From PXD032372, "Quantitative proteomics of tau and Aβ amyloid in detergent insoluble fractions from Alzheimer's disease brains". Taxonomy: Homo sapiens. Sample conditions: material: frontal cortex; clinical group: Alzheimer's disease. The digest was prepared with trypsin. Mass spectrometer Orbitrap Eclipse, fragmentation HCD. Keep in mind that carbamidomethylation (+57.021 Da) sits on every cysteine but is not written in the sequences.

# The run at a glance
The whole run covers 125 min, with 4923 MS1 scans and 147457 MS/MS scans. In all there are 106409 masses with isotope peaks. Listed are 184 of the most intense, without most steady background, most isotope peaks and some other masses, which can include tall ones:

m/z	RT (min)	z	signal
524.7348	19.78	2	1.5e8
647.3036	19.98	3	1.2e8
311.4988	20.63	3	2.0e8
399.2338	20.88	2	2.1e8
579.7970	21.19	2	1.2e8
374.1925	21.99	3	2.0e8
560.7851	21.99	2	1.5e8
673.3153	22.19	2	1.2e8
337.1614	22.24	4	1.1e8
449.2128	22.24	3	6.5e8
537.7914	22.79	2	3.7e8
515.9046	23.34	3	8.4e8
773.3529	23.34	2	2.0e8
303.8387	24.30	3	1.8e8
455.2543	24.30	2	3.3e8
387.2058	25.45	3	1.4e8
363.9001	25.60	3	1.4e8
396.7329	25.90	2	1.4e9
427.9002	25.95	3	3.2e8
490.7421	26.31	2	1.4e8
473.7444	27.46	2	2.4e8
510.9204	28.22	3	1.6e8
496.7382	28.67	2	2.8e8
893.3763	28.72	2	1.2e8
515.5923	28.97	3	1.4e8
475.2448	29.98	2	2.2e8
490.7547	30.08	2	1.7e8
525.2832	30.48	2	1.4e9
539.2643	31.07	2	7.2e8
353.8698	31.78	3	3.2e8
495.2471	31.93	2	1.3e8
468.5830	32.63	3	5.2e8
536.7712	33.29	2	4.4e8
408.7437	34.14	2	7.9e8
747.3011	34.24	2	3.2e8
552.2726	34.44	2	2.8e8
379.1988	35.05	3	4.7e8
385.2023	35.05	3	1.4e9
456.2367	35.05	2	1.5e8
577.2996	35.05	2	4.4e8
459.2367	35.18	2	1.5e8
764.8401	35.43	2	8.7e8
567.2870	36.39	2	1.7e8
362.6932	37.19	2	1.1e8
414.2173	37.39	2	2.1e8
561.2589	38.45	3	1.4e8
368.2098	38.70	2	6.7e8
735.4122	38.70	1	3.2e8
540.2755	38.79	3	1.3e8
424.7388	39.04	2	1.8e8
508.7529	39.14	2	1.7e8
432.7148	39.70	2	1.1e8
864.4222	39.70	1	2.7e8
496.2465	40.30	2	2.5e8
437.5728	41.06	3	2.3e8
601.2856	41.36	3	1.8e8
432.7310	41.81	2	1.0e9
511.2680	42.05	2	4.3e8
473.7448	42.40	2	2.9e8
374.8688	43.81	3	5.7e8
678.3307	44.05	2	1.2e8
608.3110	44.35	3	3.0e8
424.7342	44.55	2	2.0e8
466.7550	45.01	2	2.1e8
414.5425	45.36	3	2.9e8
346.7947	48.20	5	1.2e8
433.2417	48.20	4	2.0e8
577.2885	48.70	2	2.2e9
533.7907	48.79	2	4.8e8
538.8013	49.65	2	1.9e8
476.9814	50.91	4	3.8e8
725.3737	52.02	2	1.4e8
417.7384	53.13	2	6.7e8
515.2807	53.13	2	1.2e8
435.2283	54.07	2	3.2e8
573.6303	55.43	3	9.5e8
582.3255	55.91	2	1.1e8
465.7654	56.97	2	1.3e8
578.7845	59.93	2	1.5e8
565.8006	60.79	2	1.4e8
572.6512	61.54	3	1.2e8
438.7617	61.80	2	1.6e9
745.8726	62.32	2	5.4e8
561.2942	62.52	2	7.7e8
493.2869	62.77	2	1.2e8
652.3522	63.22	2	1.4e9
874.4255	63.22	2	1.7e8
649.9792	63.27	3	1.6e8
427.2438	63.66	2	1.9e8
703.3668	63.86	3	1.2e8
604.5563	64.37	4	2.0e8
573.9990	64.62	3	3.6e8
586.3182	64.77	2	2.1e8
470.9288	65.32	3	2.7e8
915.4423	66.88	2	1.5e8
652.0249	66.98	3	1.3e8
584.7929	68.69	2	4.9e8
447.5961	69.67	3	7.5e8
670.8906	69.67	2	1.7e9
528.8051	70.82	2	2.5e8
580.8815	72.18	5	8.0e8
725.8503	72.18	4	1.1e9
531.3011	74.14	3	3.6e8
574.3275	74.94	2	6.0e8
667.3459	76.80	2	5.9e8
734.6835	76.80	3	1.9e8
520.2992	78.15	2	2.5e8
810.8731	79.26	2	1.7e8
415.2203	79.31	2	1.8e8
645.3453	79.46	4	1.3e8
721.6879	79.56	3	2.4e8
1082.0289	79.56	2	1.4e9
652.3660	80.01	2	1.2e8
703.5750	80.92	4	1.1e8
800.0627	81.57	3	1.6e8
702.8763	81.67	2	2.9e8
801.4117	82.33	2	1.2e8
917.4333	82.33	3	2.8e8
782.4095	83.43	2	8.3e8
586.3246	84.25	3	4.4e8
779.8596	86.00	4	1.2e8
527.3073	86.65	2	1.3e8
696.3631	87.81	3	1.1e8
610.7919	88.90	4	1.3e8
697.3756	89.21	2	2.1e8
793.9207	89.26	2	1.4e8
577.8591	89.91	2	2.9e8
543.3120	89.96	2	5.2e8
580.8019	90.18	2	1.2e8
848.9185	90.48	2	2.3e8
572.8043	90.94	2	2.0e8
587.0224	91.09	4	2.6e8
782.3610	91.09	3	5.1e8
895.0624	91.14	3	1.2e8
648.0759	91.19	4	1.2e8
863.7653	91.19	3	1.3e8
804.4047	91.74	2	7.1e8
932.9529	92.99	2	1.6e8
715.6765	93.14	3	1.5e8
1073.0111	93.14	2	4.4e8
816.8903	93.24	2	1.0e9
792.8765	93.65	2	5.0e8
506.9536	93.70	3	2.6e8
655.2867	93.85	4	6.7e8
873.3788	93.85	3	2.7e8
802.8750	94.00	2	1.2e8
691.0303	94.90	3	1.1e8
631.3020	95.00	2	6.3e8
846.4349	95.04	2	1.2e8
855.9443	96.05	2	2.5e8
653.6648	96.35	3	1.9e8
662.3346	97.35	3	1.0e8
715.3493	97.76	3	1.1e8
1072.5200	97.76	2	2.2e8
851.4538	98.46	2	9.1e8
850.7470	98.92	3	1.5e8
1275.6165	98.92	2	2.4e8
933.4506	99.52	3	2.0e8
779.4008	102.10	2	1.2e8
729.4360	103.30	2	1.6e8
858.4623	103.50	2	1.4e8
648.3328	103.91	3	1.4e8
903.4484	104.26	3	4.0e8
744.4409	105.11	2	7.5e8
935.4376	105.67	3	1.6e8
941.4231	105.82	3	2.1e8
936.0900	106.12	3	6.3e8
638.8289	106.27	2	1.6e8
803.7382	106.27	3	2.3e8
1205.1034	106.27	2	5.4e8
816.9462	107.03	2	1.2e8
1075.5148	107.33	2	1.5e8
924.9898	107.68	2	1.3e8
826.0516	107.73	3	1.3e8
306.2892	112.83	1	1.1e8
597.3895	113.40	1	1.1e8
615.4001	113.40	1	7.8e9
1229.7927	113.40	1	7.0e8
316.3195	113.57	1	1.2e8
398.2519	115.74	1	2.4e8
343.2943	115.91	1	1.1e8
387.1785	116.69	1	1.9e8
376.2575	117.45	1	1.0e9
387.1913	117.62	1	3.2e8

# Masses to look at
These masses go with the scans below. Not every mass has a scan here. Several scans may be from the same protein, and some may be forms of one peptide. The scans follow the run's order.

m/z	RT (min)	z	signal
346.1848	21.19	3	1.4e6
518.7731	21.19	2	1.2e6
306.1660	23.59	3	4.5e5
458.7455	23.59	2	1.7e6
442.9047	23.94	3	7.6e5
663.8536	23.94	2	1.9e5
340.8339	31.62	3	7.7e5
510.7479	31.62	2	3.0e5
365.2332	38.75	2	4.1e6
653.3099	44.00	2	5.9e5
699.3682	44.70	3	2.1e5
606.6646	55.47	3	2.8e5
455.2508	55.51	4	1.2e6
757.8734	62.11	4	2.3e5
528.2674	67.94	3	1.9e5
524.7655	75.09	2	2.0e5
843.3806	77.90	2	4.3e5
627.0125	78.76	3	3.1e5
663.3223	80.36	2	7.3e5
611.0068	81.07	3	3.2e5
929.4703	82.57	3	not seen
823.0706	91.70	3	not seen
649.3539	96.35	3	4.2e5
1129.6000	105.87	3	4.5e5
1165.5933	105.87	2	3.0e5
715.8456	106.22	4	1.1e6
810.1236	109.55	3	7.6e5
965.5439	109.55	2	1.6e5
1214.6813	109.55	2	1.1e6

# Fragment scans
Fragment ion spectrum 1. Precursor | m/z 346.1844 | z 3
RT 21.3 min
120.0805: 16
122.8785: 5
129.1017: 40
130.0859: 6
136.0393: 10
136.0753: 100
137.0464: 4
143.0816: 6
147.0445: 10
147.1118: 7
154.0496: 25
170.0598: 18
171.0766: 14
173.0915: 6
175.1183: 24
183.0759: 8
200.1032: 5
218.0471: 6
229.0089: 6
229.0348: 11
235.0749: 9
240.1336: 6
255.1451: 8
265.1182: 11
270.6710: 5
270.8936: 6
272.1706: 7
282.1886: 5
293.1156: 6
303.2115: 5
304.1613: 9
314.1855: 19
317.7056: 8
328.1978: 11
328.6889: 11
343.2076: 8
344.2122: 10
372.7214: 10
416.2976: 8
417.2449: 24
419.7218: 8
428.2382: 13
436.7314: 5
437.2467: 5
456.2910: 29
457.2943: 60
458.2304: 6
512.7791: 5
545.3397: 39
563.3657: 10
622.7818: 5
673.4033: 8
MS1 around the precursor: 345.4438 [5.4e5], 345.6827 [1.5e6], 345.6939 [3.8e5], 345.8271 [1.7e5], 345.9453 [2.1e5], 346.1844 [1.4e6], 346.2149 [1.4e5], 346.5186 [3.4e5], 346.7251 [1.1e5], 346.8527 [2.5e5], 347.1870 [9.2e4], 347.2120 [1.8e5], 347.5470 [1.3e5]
Potential peptides: {"YEAQKLER": 0.99}
Source protein: Cytosolic acyl coenzyme A thioester hydrolase (ACOT7, O00154)
Peak assignments: 175.1183 -> y1, 304.1613 -> y2, 417.2449 -> y3, 545.3397 -> y4, 673.4033 -> y5, 372.7214 -> y6++, 437.2467 -> y7++, 293.1156 -> b2, 328.1978 -> y5-H2O++, 328.6889 -> y5-NH3++, 428.2382 -> y7-H2O++, 265.1182 -> a2, 136.0753 -> immonium Y

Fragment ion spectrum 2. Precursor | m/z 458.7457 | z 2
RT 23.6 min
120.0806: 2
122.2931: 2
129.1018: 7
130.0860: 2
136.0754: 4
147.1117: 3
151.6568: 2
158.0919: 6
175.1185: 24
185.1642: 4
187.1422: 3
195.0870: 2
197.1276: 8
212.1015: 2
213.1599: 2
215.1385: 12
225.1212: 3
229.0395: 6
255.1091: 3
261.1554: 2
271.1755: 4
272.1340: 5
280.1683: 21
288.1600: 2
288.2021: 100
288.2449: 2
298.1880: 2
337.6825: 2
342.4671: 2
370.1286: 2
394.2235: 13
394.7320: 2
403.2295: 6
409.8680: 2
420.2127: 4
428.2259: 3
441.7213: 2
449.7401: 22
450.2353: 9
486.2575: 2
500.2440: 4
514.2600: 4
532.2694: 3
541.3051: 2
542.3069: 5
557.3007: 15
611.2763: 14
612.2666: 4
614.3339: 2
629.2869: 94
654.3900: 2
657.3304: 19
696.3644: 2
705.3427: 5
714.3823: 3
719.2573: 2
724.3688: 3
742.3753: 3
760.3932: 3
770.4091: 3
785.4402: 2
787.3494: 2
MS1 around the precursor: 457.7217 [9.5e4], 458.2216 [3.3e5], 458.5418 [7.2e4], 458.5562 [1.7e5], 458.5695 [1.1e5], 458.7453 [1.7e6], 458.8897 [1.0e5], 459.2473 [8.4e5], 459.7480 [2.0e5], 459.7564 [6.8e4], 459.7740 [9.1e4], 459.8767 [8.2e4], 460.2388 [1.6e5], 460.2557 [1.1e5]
Potential peptides: {"ELDRDLR": 0.90}
Source protein: Protein bassoon (BSN, Q9UPA5)
Peak assignments: 175.1185 -> y1, 288.2021 -> y2, 403.2295 -> y3, 280.1683 -> y4++, 337.6825 -> y5++, 394.2235 -> y6++, 514.2600 -> b4, 629.2869 -> b5, 742.3753 -> b6, 158.0919 -> y1-NH3, 271.1755 -> y2-NH3, 542.3069 -> y4-NH3, 657.3304 -> y5-NH3, 770.4091 -> y6-NH3, 225.1212 -> b2-H2O, 611.2763 -> b5-H2O, 612.2666 -> b5-NH3, 215.1385 -> a2, 449.7401 -> parent-H2O++, 450.2353 -> parent-NH3++, 272.1340 -> int DR, 500.2440 -> int LDRD

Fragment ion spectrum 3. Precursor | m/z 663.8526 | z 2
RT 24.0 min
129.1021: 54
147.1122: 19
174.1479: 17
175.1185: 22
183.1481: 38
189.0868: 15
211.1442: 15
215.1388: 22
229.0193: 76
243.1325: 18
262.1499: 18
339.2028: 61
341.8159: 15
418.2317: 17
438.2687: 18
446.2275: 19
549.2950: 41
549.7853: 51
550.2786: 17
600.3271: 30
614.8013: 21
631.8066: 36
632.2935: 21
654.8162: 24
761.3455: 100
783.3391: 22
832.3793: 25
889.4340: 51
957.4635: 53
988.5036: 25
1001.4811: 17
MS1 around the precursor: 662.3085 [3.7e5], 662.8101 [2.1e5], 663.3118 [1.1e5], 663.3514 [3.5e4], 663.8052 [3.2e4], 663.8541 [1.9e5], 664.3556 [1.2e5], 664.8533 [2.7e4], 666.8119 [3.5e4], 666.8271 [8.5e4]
Potential peptides: {"PIQVKPADSESR": 0.99}
Source protein: CUGBP Elav-like family member 4 (CELF4, Q9BZC1) (or a close relative)
Peak assignments: 175.1185 -> y1, 262.1499 -> y2, 761.3455 -> y7, 889.4340 -> y8, 988.5036 -> y9, 211.1442 -> b2, 339.2028 -> b3, 438.2687 -> b4, 549.7853 -> y10-H2O++, 550.2786 -> y10-NH3++, 183.1481 -> a2

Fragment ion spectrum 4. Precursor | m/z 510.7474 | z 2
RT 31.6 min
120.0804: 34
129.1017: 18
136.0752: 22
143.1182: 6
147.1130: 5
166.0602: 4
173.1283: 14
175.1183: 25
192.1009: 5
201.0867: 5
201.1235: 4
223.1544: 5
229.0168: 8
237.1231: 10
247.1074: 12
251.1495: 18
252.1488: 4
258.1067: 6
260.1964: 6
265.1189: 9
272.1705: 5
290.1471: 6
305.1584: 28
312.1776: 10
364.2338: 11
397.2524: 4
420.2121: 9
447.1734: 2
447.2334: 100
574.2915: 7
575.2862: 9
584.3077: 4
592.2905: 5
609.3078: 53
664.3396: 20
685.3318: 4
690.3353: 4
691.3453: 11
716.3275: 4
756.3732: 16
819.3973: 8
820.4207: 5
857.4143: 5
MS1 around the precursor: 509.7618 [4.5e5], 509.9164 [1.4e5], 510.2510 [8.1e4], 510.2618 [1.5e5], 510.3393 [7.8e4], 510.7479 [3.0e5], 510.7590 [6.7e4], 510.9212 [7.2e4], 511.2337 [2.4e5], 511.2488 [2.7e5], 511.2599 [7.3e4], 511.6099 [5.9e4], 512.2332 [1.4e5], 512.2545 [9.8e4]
Potential peptides: {"YTFPAEHR": 0.99}
Source protein: Guanine deaminase (GDA, Q9Y2T3)
Peak assignments: 175.1183 -> y1, 312.1776 -> y2, 609.3078 -> y5, 305.1584 -> y5++, 756.3732 -> y6, 857.4143 -> y7, 265.1189 -> b2, 592.2905 -> y5-NH3, 420.2121 -> y7-H2O++, 247.1074 -> b2-H2O, 237.1231 -> a2, 201.0867 -> int AE, 120.0804 -> immonium F, 136.0752 -> immonium Y

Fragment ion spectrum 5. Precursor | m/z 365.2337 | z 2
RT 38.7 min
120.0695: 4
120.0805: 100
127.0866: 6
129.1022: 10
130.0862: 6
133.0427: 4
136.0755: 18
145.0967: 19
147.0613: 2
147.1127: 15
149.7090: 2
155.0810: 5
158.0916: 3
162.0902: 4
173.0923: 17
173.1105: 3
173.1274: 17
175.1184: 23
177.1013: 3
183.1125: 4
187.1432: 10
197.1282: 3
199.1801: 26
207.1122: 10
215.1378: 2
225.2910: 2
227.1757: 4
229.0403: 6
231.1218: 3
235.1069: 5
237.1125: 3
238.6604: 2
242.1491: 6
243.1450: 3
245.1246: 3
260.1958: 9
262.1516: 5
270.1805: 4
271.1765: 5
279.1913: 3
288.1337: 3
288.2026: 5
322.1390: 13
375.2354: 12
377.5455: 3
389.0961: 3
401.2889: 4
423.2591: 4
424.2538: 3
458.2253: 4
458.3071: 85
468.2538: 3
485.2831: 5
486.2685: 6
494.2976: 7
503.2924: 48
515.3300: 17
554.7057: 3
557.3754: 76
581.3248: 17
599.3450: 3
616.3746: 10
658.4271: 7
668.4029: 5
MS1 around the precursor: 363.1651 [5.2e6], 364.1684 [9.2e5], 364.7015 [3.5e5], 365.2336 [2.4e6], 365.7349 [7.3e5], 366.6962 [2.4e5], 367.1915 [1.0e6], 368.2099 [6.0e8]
Potential peptides: {"ATVGLIR": 0.99}
Source protein: Catenin beta-1 (CTNNB1, P35222)
Peak assignments: 175.1184 -> y1, 288.2026 -> y2, 401.2889 -> y3, 458.3071 -> y4, 557.3754 -> y5, 279.1913 -> y5++, 658.4271 -> y6, 173.0923 -> b2, 158.0916 -> y1-NH3, 271.1765 -> y2-NH3, 155.0810 -> b2-H2O, 424.2538 -> b5-H2O, 145.0967 -> a2, 270.1805 -> int VGL

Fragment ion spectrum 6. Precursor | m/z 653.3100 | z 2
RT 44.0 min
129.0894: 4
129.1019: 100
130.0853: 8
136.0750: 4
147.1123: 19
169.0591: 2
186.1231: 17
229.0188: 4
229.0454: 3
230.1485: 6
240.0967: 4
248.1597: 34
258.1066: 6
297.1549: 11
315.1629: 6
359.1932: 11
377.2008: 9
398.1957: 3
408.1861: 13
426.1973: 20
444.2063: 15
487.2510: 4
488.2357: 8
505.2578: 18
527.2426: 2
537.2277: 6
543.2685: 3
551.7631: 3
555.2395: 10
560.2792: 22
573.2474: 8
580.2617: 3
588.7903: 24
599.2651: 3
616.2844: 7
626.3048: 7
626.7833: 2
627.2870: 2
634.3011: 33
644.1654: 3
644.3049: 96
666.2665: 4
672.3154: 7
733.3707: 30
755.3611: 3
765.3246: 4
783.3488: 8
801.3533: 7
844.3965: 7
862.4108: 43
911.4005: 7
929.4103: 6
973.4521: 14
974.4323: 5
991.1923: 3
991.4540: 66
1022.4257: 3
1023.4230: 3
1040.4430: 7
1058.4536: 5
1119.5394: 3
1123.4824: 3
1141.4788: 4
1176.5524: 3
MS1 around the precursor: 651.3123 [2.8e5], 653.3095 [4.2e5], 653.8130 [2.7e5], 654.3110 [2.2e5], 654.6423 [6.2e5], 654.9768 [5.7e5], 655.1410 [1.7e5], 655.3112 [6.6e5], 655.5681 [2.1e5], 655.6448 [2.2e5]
Potential peptides: {"EENTVVSSDPTK": 0.90}
Source protein: DNA annealing helicase and endonuclease ZRANB3 (ZRANB3, Q5FWF4)
Peak assignments: 147.1123 -> y1, 248.1597 -> y2, 634.3011 -> y6, 733.3707 -> y7, 1176.5524 -> y11, 588.7903 -> y11++, 573.2474 -> b5, 672.3154 -> b6, 1058.4536 -> b10, 129.1019 -> y1-H2O, 130.0853 -> y1-NH3, 230.1485 -> y2-H2O, 616.2844 -> y6-H2O, 555.2395 -> b5-H2O, 1040.4430 -> b10-H2O, 644.3049 -> parent-H2O++, 297.1549 -> int NTV-H2O, 315.1629 -> int NTV, 444.2063 -> int ENTV

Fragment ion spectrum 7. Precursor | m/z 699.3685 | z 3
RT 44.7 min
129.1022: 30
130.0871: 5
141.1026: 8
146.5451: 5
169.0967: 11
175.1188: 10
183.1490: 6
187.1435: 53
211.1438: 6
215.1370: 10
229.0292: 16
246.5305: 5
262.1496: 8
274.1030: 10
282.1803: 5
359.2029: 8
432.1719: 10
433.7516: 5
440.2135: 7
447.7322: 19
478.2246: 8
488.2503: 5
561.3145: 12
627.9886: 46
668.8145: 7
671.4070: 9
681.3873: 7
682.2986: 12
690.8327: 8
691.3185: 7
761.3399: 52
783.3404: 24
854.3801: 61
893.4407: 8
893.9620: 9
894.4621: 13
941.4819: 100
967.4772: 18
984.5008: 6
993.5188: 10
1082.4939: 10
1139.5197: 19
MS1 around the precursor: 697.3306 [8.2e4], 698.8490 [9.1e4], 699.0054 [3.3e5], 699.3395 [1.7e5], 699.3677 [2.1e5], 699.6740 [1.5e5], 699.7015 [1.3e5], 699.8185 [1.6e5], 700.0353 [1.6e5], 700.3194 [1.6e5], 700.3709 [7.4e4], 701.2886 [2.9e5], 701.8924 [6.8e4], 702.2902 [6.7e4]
Against scan 3, this peptide measures about 769.39 Da heavier. Shared peaks include scan 3's y1, y2 and y7.
Potential peptides: {"TLPGMNRPIQVKPADSESR": 0.90}
Source protein: CUGBP Elav-like family member 4 (CELF4, Q9BZC1) (or a close relative)
Peak assignments: 175.1188 -> y1, 262.1496 -> y2, 478.2246 -> y4, 761.3399 -> y7, 941.4819 -> y17++, 627.9886 -> y17+++, 215.1370 -> b2, 187.1435 -> a2, 274.1030 -> int ADS
Likely interfering peptide: TGTGDIATCYSPR, charge 2, m/z 699.82; its peaks: 359.2029 -> y3, 432.1719 -> b5, 682.2986 -> y5, 783.3404 -> y6, 854.3801 -> y7, 1082.4939 -> y9, 1139.5197 -> y10

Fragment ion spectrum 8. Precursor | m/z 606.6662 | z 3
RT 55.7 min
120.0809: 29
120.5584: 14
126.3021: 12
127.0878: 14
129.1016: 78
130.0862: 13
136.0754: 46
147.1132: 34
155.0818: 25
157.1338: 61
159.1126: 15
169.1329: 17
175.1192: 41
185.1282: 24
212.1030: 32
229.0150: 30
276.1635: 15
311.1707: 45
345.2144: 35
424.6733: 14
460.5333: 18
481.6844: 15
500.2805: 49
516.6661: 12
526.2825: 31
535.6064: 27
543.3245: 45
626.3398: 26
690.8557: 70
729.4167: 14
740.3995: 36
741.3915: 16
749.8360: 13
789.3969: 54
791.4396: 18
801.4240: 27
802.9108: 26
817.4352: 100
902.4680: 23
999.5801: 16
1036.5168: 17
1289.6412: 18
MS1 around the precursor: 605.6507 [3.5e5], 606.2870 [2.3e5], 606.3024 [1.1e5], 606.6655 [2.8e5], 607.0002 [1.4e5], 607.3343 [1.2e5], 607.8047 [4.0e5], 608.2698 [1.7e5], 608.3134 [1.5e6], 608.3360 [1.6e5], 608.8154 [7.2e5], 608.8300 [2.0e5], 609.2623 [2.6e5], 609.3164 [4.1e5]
Potential peptides: {"ALGPVESLQGHLRDPTK": 0.99}
Source protein: Lethal(2) giant larvae protein homolog 1 (LLGL1, Q15334)
Peak assignments: 147.1132 -> y1, 345.2144 -> y3, 729.4167 -> y6, 526.2825 -> y9++, 626.3398 -> y11++, 690.8557 -> y12++, 740.3995 -> y13++, 817.4352 -> y15++, 185.1282 -> b2, 129.1016 -> y1-H2O, 130.0862 -> y1-NH3, 157.1338 -> a2

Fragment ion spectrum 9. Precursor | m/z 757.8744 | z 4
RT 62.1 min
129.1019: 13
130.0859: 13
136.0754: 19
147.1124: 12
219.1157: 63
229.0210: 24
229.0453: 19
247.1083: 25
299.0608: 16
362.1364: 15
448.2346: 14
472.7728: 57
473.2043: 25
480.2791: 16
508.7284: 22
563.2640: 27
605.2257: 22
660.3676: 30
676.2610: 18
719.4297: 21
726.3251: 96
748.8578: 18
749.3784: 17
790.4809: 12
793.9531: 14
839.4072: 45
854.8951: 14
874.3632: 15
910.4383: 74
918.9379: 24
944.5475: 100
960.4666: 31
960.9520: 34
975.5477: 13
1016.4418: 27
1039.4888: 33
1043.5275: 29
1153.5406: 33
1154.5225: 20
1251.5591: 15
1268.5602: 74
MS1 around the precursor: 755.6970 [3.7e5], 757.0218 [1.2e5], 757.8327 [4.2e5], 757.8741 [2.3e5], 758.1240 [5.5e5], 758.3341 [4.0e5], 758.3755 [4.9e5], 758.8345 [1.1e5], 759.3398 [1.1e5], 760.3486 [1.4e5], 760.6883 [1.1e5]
Potential peptides: {"YSSHAEAQAAINALHGSQTM[Oxidation]PGASSSLVVK": 0.90}
Source protein: CUGBP Elav-like family member 4 (CELF4, Q9BZC1)
Peak assignments: 147.1124 -> y1, 719.4297 -> y7, 790.4809 -> y8, 944.5475 -> y10, 472.7728 -> y10++, 874.3632 -> b8, 473.2043 -> b9++, 1016.4418 -> b10, 508.7284 -> b10++, 854.8951 -> b17++, 918.9379 -> b18++, 129.1019 -> y1-H2O, 130.0859 -> y1-NH3, 910.4383 -> b18-NH3++, 960.4666 -> b19-H2O++, 960.9520 -> b19-NH3++, 136.0754 -> immonium Y

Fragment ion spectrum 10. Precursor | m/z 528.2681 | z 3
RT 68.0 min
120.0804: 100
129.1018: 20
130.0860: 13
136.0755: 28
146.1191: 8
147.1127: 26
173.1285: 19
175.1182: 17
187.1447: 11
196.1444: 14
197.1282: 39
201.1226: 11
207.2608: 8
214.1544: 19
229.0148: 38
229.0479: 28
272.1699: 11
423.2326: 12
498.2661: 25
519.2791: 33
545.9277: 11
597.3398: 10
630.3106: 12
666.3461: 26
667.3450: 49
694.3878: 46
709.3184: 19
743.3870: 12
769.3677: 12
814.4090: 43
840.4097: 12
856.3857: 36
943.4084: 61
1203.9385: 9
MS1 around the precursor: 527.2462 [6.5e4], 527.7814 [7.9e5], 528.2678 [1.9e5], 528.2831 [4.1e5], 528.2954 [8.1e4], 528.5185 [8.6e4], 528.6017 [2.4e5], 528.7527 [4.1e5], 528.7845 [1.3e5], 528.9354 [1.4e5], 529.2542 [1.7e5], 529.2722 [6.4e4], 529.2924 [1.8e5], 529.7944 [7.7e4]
Potential peptides: {"KEDISGIASCVFTR": 0.90}
Source protein: Lethal(2) giant larvae protein homolog 1 (LLGL1, Q15334)
Peak assignments: 175.1182 -> y1, 423.2326 -> y3, 769.3677 -> y6, 840.4097 -> y7, 630.3106 -> b6, 743.3870 -> b7, 120.0804 -> immonium F

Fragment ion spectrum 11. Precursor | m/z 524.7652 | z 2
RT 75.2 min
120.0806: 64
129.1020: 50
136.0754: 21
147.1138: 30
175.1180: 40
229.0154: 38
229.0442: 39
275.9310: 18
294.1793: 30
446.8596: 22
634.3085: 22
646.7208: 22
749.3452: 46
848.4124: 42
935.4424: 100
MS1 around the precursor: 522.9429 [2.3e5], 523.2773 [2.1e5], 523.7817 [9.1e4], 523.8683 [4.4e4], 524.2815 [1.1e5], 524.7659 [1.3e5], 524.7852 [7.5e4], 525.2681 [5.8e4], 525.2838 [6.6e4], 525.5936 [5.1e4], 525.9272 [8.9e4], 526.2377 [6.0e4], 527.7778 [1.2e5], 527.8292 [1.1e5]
Potential peptides: {"ISVDCLWR": 0.99}
Source protein: NACHT and WD repeat domain-containing protein 2 (NWD2, Q9ULI1)
Peak assignments: 175.1180 -> y1, 634.3085 -> y4, 749.3452 -> y5, 848.4124 -> y6, 935.4424 -> y7

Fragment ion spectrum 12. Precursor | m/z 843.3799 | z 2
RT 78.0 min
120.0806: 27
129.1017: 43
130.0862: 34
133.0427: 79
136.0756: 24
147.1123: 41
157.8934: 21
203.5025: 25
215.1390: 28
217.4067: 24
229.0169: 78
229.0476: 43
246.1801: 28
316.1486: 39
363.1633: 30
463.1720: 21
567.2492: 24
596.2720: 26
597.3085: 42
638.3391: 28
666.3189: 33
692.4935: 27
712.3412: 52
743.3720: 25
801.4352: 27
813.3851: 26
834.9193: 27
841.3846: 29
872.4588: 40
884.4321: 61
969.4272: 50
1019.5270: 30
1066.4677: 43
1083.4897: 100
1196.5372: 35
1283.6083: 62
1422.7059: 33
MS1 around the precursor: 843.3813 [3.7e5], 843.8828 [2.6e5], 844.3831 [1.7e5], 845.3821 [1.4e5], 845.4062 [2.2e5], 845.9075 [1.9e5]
Potential peptides: {"ELCSLNQEDFFQR": 0.95}
Source protein: GA-binding protein alpha chain (GABPA, Q06546)
Peak assignments: 597.3085 -> y4, 712.3412 -> y5, 841.3846 -> y6, 969.4272 -> y7, 1083.4897 -> y8, 1283.6083 -> y10, 1066.4677 -> y8-NH3, 215.1390 -> a2, 120.0806 -> immonium F, 133.0427 -> immonium C(cam)

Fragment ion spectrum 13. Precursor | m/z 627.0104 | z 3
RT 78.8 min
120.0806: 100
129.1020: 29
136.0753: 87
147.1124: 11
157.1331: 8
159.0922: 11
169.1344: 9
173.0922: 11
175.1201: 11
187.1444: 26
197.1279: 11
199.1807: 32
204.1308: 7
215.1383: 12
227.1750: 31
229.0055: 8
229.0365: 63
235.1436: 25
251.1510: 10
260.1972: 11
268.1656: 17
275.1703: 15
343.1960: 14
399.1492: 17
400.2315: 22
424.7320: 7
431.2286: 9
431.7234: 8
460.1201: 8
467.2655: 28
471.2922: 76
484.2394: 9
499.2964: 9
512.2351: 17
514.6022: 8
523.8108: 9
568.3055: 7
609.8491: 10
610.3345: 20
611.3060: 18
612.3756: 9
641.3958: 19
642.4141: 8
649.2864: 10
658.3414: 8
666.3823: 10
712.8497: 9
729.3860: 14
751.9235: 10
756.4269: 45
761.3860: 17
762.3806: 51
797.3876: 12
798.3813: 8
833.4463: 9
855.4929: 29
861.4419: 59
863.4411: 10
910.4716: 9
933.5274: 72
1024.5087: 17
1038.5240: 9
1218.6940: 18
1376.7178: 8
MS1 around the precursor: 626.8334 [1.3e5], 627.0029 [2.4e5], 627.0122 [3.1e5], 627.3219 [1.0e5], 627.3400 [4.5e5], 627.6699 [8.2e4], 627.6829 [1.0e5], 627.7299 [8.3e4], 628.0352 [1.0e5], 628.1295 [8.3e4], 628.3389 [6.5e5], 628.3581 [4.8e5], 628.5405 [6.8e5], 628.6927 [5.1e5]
Potential peptides: {"AAFSGNLTALPSHLVPAGR": 0.99}
Source protein: NACHT and WD repeat domain-containing protein 2 (NWD2, Q9ULI1)
Peak assignments: 175.1201 -> y1, 400.2315 -> y4, 499.2964 -> y5, 612.3756 -> y6, 933.5274 -> y9, 467.2655 -> y9++, 523.8108 -> y10++, 1218.6940 -> y12, 609.8491 -> y12++, 666.3823 -> y13++, 751.9235 -> y15++, 762.3806 -> b8, 268.1656 -> int VPA, 120.0806 -> immonium F
Likely interfering peptide: LHPGDELVYVDGIPVAGK, charge 3, m/z 627.00; its peaks: 147.1124 -> y1, 251.1510 -> b2, 275.1703 -> y3, 471.2922 -> y5, 641.3958 -> y7, 756.4269 -> y8, 855.4929 -> y9, 861.4419 -> b8, 1024.5087 -> b9

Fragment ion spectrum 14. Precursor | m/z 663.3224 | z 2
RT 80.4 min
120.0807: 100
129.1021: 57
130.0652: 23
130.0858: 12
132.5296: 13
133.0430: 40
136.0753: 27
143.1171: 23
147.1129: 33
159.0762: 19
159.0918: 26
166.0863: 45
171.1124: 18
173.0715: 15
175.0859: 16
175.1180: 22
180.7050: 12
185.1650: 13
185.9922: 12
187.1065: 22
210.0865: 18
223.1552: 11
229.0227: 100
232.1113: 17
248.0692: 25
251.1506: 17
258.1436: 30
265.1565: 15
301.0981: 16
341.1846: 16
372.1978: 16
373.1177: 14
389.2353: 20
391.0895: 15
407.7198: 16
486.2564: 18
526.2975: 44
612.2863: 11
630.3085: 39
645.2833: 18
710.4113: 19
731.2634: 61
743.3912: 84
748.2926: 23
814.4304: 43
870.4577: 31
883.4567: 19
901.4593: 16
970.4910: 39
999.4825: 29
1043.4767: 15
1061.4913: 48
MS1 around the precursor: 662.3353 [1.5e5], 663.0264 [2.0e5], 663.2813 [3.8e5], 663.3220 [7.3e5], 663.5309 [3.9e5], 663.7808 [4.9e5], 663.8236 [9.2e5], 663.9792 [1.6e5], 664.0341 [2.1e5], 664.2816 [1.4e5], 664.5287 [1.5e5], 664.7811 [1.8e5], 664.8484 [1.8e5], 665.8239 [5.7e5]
Against scan 10, the neutral mass is about 257.15 Da lighter. The peaks in common include scan 10's b6 and b7. Moved by the same mass: scan 10's y3 to 166.0863 (y1 here).
Potential peptides: {"KEDISGIASCVF": 0.99}
Source protein: Lethal(2) giant larvae protein homolog 1 (LLGL1, Q15334)
Peak assignments: 166.0863 -> y1, 265.1565 -> y2, 258.1436 -> b2, 486.2564 -> b4, 630.3085 -> b6, 743.3912 -> b7, 372.1978 -> b7++, 814.4304 -> b8, 407.7198 -> b8++, 901.4593 -> b9, 1061.4913 -> b10, 883.4567 -> b9-H2O, 1043.4767 -> b10-H2O, 120.0807 -> immonium F, 133.0430 -> immonium C(cam)

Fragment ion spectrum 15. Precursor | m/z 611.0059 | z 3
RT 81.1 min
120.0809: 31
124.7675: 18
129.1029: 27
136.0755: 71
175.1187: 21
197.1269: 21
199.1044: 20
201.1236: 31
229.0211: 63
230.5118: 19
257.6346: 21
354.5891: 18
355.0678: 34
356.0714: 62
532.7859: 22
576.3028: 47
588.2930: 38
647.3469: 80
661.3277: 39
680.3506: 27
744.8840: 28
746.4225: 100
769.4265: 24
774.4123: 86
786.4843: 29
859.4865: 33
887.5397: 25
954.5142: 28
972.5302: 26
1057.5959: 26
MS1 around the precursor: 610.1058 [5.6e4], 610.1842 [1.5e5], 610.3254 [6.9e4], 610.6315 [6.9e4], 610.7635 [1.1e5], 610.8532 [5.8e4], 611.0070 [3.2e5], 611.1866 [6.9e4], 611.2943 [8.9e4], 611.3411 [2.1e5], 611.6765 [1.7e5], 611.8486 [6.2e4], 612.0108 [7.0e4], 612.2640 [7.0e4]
Potential peptides: {"LRDEFIPTIVASSNLR": 0.99}
Source protein: NACHT and WD repeat domain-containing protein 2 (NWD2, Q9ULI1)
Peak assignments: 175.1187 -> y1, 576.3028 -> y5, 647.3469 -> y6, 746.4225 -> y7, 859.4865 -> y8, 1057.5959 -> y10, 257.6346 -> b4++, 661.3277 -> b5, 774.4123 -> b6, 954.5142 -> b8-H2O, 120.0809 -> immonium F

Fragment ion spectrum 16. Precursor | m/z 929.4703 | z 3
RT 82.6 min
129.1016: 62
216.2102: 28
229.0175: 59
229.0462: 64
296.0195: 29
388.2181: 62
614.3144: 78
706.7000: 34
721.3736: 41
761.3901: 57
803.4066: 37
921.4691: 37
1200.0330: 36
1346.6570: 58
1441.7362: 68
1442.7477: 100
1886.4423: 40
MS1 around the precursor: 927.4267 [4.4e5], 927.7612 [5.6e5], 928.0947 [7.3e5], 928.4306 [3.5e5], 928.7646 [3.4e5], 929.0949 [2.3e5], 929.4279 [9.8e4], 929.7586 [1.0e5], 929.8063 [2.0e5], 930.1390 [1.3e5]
Potential peptides: {"KVVGSM[Oxidation]PTAGSAGSVPENLNLFPEPGSK": 0.60}
Source protein: Stromal membrane-associated protein 2 (SMAP2, Q8WU79), if the peptide is right
Peak assignments: 388.2181 -> y4, 614.3144 -> y6, 761.3901 -> y7, 1441.7362 -> y13, 721.3736 -> y13++, 1442.7477 -> b16, 129.1016 -> y1-H2O

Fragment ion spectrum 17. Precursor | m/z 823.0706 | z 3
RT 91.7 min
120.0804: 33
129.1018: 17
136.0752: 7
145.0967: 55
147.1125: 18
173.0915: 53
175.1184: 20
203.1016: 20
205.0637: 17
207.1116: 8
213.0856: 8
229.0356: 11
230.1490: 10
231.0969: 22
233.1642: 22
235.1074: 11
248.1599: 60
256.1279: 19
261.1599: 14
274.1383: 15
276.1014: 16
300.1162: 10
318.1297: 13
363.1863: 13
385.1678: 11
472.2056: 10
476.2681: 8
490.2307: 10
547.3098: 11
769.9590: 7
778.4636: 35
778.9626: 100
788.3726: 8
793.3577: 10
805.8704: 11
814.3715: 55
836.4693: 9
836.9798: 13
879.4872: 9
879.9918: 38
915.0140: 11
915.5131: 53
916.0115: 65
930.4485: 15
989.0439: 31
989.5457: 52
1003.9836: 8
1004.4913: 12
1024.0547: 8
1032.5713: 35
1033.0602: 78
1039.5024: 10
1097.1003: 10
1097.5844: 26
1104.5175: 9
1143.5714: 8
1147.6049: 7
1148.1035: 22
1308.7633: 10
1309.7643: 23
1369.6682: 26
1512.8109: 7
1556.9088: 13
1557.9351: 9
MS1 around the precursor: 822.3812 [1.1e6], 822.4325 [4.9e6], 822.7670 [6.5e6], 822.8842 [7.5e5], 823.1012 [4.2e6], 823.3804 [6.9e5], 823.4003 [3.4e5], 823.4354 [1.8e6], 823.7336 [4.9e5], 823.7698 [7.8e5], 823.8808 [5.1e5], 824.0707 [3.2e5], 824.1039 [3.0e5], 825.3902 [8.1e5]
Potential peptides: {"LFEAFGNIEECTILRGPDGNSK": 0.90}
Source protein: CUGBP Elav-like family member 4 (CELF4, Q9BZC1)
Peak assignments: 147.1125 -> y1, 788.3726 -> y14++, 930.4485 -> y17++, 1003.9836 -> y18++, 1039.5024 -> y19++, 261.1599 -> b2, 129.1018 -> y1-H2O, 233.1642 -> a2, 120.0804 -> immonium F, 1004.4913 -> y18++ 13C
Likely interfering peptide: TATESFASDPILYRPVAVALDTK, charge 3, m/z 822.43; its peaks: 173.0915 -> b2, 248.1599 -> y2, 274.1383 -> b3, 363.1863 -> y3, 476.2681 -> y4, 547.3098 -> y5

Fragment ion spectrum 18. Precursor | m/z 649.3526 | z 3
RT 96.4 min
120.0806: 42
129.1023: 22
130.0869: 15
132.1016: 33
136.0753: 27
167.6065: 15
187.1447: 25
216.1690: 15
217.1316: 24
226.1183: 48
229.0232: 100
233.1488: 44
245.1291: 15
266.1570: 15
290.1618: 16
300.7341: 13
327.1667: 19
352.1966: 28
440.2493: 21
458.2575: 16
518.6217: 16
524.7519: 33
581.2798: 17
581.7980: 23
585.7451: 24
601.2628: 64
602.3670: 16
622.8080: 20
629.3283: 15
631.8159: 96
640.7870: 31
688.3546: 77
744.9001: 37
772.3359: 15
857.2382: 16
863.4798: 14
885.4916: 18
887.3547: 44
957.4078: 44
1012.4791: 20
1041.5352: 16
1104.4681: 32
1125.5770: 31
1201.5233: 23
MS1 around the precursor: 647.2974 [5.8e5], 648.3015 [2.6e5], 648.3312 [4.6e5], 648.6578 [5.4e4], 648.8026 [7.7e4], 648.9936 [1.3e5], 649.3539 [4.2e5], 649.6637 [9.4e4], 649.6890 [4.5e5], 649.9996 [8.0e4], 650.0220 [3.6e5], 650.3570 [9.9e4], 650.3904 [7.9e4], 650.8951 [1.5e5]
Potential peptides: {"TLHTTASNWLHLIPQTL": 0.99}
Source protein: Cytoplasmic dynein 1 heavy chain 1 (DYNC1H1, Q14204)
Peak assignments: 132.1016 -> y1, 233.1488 -> y2, 458.2575 -> y4, 352.1966 -> b3, 1012.4791 -> b9, 631.8159 -> b11++, 688.3546 -> b12++, 744.9001 -> b13++, 440.2493 -> y4-H2O, 622.8080 -> b11-H2O++, 187.1447 -> a2, 327.1667 -> int PQT

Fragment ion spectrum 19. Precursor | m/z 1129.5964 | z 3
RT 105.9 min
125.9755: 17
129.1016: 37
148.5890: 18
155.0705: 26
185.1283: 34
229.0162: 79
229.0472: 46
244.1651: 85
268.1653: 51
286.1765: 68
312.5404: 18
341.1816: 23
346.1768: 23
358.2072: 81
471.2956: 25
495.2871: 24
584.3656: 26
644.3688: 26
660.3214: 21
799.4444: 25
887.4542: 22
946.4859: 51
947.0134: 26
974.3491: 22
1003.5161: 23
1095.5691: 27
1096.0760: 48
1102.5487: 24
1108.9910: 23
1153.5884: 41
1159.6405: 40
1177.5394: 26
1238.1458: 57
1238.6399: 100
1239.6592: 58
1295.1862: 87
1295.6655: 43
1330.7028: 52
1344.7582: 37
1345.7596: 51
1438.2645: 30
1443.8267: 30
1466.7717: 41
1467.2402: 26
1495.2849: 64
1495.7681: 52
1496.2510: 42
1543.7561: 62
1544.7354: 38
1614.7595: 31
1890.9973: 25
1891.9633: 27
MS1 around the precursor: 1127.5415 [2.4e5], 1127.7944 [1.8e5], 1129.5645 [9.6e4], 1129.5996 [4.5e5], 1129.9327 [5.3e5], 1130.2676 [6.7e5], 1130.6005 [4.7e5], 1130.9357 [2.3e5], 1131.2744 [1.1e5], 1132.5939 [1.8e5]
Potential peptides: {"LATLGGSQALGLDGEIGNFEVGKEFDAILINPK": 0.90}
Source protein: Guanine deaminase (GDA, Q9Y2T3)
Peak assignments: 244.1651 -> y2, 358.2072 -> y3, 471.2956 -> y4, 584.3656 -> y5, 1159.6405 -> y10, 644.3688 -> y11++, 1344.7582 -> y12, 1443.8267 -> y13, 1890.9973 -> y17, 1095.5691 -> y20++, 1238.1458 -> y23++, 185.1283 -> b2, 286.1765 -> b3, 799.4444 -> b9, 129.1016 -> y1-H2O, 341.1816 -> y3-NH3, 268.1653 -> b3-H2O, 495.2871 -> b6-H2O, 1096.0760 -> y20++ 13C, 1238.6399 -> y23++ 13C, 1345.7596 -> y12 13C

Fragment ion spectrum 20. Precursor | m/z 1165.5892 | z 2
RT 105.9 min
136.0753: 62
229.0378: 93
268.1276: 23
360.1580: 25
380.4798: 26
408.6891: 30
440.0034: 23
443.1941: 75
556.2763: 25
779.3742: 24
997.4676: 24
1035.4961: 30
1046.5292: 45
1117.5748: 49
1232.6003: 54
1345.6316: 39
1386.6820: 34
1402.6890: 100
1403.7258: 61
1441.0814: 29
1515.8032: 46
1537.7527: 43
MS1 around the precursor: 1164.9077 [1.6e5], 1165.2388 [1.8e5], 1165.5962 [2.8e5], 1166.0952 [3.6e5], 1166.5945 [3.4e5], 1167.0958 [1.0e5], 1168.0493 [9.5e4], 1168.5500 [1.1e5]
Potential peptides: {"STAPVMDLLGLDAPVACSIANSK": 0.90}
Source protein: Stromal membrane-associated protein 2 (SMAP2, Q8WU79)
Peak assignments: 779.3742 -> y7, 1046.5292 -> y10, 1117.5748 -> y11, 1232.6003 -> y12, 1402.6890 -> y14, 1515.8032 -> y15, 360.1580 -> int MDL

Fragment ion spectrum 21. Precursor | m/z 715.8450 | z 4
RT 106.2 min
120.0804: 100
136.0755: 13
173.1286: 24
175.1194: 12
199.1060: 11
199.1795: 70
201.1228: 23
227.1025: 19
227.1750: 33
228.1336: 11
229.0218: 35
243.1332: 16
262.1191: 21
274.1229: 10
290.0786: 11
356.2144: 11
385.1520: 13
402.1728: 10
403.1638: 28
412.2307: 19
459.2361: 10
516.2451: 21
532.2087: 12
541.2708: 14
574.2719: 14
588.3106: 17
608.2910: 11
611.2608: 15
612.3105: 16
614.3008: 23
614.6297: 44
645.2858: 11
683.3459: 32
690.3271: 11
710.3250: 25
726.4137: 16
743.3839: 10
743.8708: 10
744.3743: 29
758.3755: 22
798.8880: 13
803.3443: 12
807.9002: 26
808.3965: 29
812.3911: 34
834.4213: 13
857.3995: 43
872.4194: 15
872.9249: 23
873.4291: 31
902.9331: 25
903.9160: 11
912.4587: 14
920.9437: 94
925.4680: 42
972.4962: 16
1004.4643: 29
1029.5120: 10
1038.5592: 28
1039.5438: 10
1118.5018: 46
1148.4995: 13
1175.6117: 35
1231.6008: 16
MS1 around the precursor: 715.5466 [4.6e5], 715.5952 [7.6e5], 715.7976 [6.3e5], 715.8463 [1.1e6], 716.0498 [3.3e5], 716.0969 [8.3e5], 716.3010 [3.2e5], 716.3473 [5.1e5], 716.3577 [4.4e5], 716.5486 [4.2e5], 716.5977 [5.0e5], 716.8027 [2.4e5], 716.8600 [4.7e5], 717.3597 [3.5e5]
Potential peptides: {"LLECLEFDPEEFYHLLEAAEGHAK": 0.65, "LLECLEFNPEEFYHLLEAAEGHAK at M+1": 0.35}
The evidence is split between these peptides.
Source protein: Microtubule-associated serine/threonine-protein kinase 2 (MAST2, Q6P0Q8), if the peptide is right
Peak assignments under the best match: 412.2307 -> y4, 541.2708 -> y5, 612.3105 -> y6, 683.3459 -> y7, 812.3911 -> y8, 925.4680 -> y9, 1038.5592 -> y10, 1175.6117 -> y11, 588.3106 -> y11++, 743.3839 -> y13++, 807.9002 -> y14++, 872.4194 -> y15++, 920.9437 -> y16++, 614.3008 -> y16+++, 227.1750 -> b2, 356.2144 -> b3, 516.2451 -> b4, 758.3755 -> b6, 201.1228 -> y2-NH3, 798.8880 -> y14-H2O++, 199.1795 -> a2, 199.1060 -> int PE-CO, 227.1025 -> int PE, 243.1332 -> int LE, 274.1229 -> int CL, 290.0786 -> int EC, 385.1520 -> int LEC-H2O, 403.1638 -> int LEC, 532.2087 -> int ECLE, 120.0804 -> immonium F, 136.0755 -> immonium Y, 614.6297 -> y16+++ 13C, 808.3965 -> y14++ 13C, 872.9249 -> y15++ 13C, 873.4291 -> y15++ 13C2

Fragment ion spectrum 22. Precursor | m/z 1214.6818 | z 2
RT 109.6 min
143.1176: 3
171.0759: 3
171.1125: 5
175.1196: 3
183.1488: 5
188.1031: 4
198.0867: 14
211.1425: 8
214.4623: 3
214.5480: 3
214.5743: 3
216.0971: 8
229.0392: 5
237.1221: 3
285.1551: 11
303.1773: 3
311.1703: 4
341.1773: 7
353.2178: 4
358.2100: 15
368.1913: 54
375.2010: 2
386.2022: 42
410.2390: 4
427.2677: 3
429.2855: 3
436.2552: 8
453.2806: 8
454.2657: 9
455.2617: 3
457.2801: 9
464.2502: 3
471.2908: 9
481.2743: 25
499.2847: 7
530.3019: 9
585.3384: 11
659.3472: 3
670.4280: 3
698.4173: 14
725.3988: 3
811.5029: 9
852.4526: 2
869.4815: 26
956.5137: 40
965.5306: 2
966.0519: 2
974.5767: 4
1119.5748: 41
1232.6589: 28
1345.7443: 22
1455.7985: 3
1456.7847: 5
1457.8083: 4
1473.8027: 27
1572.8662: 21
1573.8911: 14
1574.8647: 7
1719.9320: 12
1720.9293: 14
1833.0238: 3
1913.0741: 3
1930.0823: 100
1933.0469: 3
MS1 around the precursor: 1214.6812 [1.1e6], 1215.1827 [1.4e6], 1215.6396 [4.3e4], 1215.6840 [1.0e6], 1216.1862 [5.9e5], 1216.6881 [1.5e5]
Potential peptides: {"GLNTIPLFVQLLYSPIENIQR": 0.99}
Source protein: Catenin beta-1 (CTNNB1, P35222)
Peak assignments: 175.1196 -> y1, 303.1773 -> y2, 530.3019 -> y4, 659.3472 -> y5, 869.4815 -> y7, 956.5137 -> y8, 1119.5748 -> y9, 1232.6589 -> y10, 1345.7443 -> y11, 1473.8027 -> y12, 1572.8662 -> y13, 1719.9320 -> y14, 1833.0238 -> y15, 1930.0823 -> y16, 965.5306 -> y16++, 171.1125 -> b2, 285.1551 -> b3, 386.2022 -> b4, 499.2847 -> b5, 852.4526 -> y7-NH3, 1456.7847 -> y12-NH3, 368.1913 -> b4-H2O, 481.2743 -> b5-H2O, 143.1176 -> a2, 358.2100 -> a4, 471.2908 -> a5, 183.1488 -> int IP-CO, 188.1031 -> int NT-CO, 198.0867 -> int NT-H2O, 211.1425 -> int IP, 216.0971 -> int NT, 375.2010 -> int FVQ, 457.2801 -> int PLFV, 585.3384 -> int PLFVQ, 698.4173 -> int PLFVQL, 1720.9293 -> y14 13C

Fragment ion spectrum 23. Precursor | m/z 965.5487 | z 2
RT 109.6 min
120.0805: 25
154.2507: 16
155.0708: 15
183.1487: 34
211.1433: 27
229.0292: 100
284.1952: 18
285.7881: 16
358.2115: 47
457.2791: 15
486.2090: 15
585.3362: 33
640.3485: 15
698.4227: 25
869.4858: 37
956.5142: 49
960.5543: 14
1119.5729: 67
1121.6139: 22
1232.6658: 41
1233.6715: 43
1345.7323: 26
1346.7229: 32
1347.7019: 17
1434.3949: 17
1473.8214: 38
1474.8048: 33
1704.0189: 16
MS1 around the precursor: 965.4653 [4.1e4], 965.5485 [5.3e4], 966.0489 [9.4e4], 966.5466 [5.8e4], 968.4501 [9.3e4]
Relative to scan 22, the neutral mass is about 498.27 Da lighter. The two peak together, so the shorter may have broken off the longer in the ion source. Shared peaks include that scan's y7, y8, y9, y10, y11 and y12.
Potential peptides: {"PLFVQLLYSPIENIQR": 0.90}
Source protein: Catenin beta-1 (CTNNB1, P35222)
Peak assignments: 869.4858 -> y7, 956.5142 -> y8, 1119.5729 -> y9, 1232.6658 -> y10, 1345.7323 -> y11, 1473.8214 -> y12, 211.1433 -> b2, 358.2115 -> b3, 457.2791 -> b4, 585.3362 -> b5, 698.4227 -> b6, 183.1487 -> a2, 120.0805 -> immonium F, 1233.6715 -> y10 13C

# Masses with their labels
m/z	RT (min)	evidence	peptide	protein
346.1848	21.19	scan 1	YEAQKLER	ACOT7
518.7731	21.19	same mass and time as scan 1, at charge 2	YEAQKLER	ACOT7
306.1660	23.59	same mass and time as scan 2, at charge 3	ELDRDLR	BSN
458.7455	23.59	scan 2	ELDRDLR	BSN
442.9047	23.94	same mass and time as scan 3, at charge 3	PIQVKPADSESR	CELF4 (or a close relative)
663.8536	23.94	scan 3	PIQVKPADSESR	CELF4 (or a close relative)
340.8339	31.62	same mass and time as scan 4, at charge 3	YTFPAEHR	GDA
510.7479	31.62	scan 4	YTFPAEHR	GDA
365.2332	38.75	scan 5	ATVGLIR	CTNNB1
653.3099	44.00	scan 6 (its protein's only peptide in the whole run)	EENTVVSSDPTK	ZRANB3 (rests on one peptide)
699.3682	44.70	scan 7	TLPGMNRPIQVKPADSESR	CELF4 (or a close relative)
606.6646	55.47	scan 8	ALGPVESLQGHLRDPTK	LLGL1
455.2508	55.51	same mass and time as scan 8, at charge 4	ALGPVESLQGHLRDPTK	LLGL1
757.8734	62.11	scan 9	YSSHAEAQAAINALHGSQTM[Oxidation]PGASSSLVVK	CELF4
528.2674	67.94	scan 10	KEDISGIASCVFTR	LLGL1
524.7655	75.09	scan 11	ISVDCLWR	NWD2
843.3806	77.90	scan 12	ELCSLNQEDFFQR	GABPA
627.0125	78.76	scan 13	AAFSGNLTALPSHLVPAGR	NWD2
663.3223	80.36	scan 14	KEDISGIASCVF	LLGL1
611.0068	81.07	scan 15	LRDEFIPTIVASSNLR	NWD2
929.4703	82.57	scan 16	KVVGSM[Oxidation]PTAGSAGSVPENLNLFPEPGSK (uncertain)	SMAP2, if the peptide is right
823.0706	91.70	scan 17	LFEAFGNIEECTILRGPDGNSK	CELF4
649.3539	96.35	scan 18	TLHTTASNWLHLIPQTL	DYNC1H1
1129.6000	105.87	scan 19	LATLGGSQALGLDGEIGNFEVGKEFDAILINPK	GDA
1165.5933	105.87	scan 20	STAPVMDLLGLDAPVACSIANSK	SMAP2
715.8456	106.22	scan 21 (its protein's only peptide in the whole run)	LLECLEFDPEEFYHLLEAAEGHAK (uncertain)	MAST2, if the peptide is right (rests on one peptide)
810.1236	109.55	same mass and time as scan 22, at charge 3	GLNTIPLFVQLLYSPIENIQR	CTNNB1
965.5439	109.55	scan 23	PLFVQLLYSPIENIQR	CTNNB1
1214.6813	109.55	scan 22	GLNTIPLFVQLLYSPIENIQR	CTNNB1

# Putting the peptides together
- Scans 3, 7, 9 and 17: 4 peptides of CUGBP Elav-like family member 4 (CELF4, Q9BZC1). These scans cover residues 120-138, 171-192 and 199-228 of its 486 residues. 2 of the peptides could also come from a close relative.
- Scans 4 and 19: 2 peptides of Guanine deaminase (GDA, Q9Y2T3). These scans cover residues 106-113 and 371-403 of its 454 residues.
- Scans 5, 22 and 23: 3 peptides of Catenin beta-1 (CTNNB1, P35222). These scans cover residues 509-515 and 592-612 of its 781 residues.
- Scans 8, 10 and 14: 3 peptides of Lethal(2) giant larvae protein homolog 1 (LLGL1, Q15334). These scans cover residues 194-210 and 906-919 of its 1064 residues.
- Scans 11, 13 and 15: 3 peptides of NACHT and WD repeat domain-containing protein 2 (NWD2, Q9ULI1). These scans cover residues 21-39, 301-316 and 1684-1691 of its 1742 residues.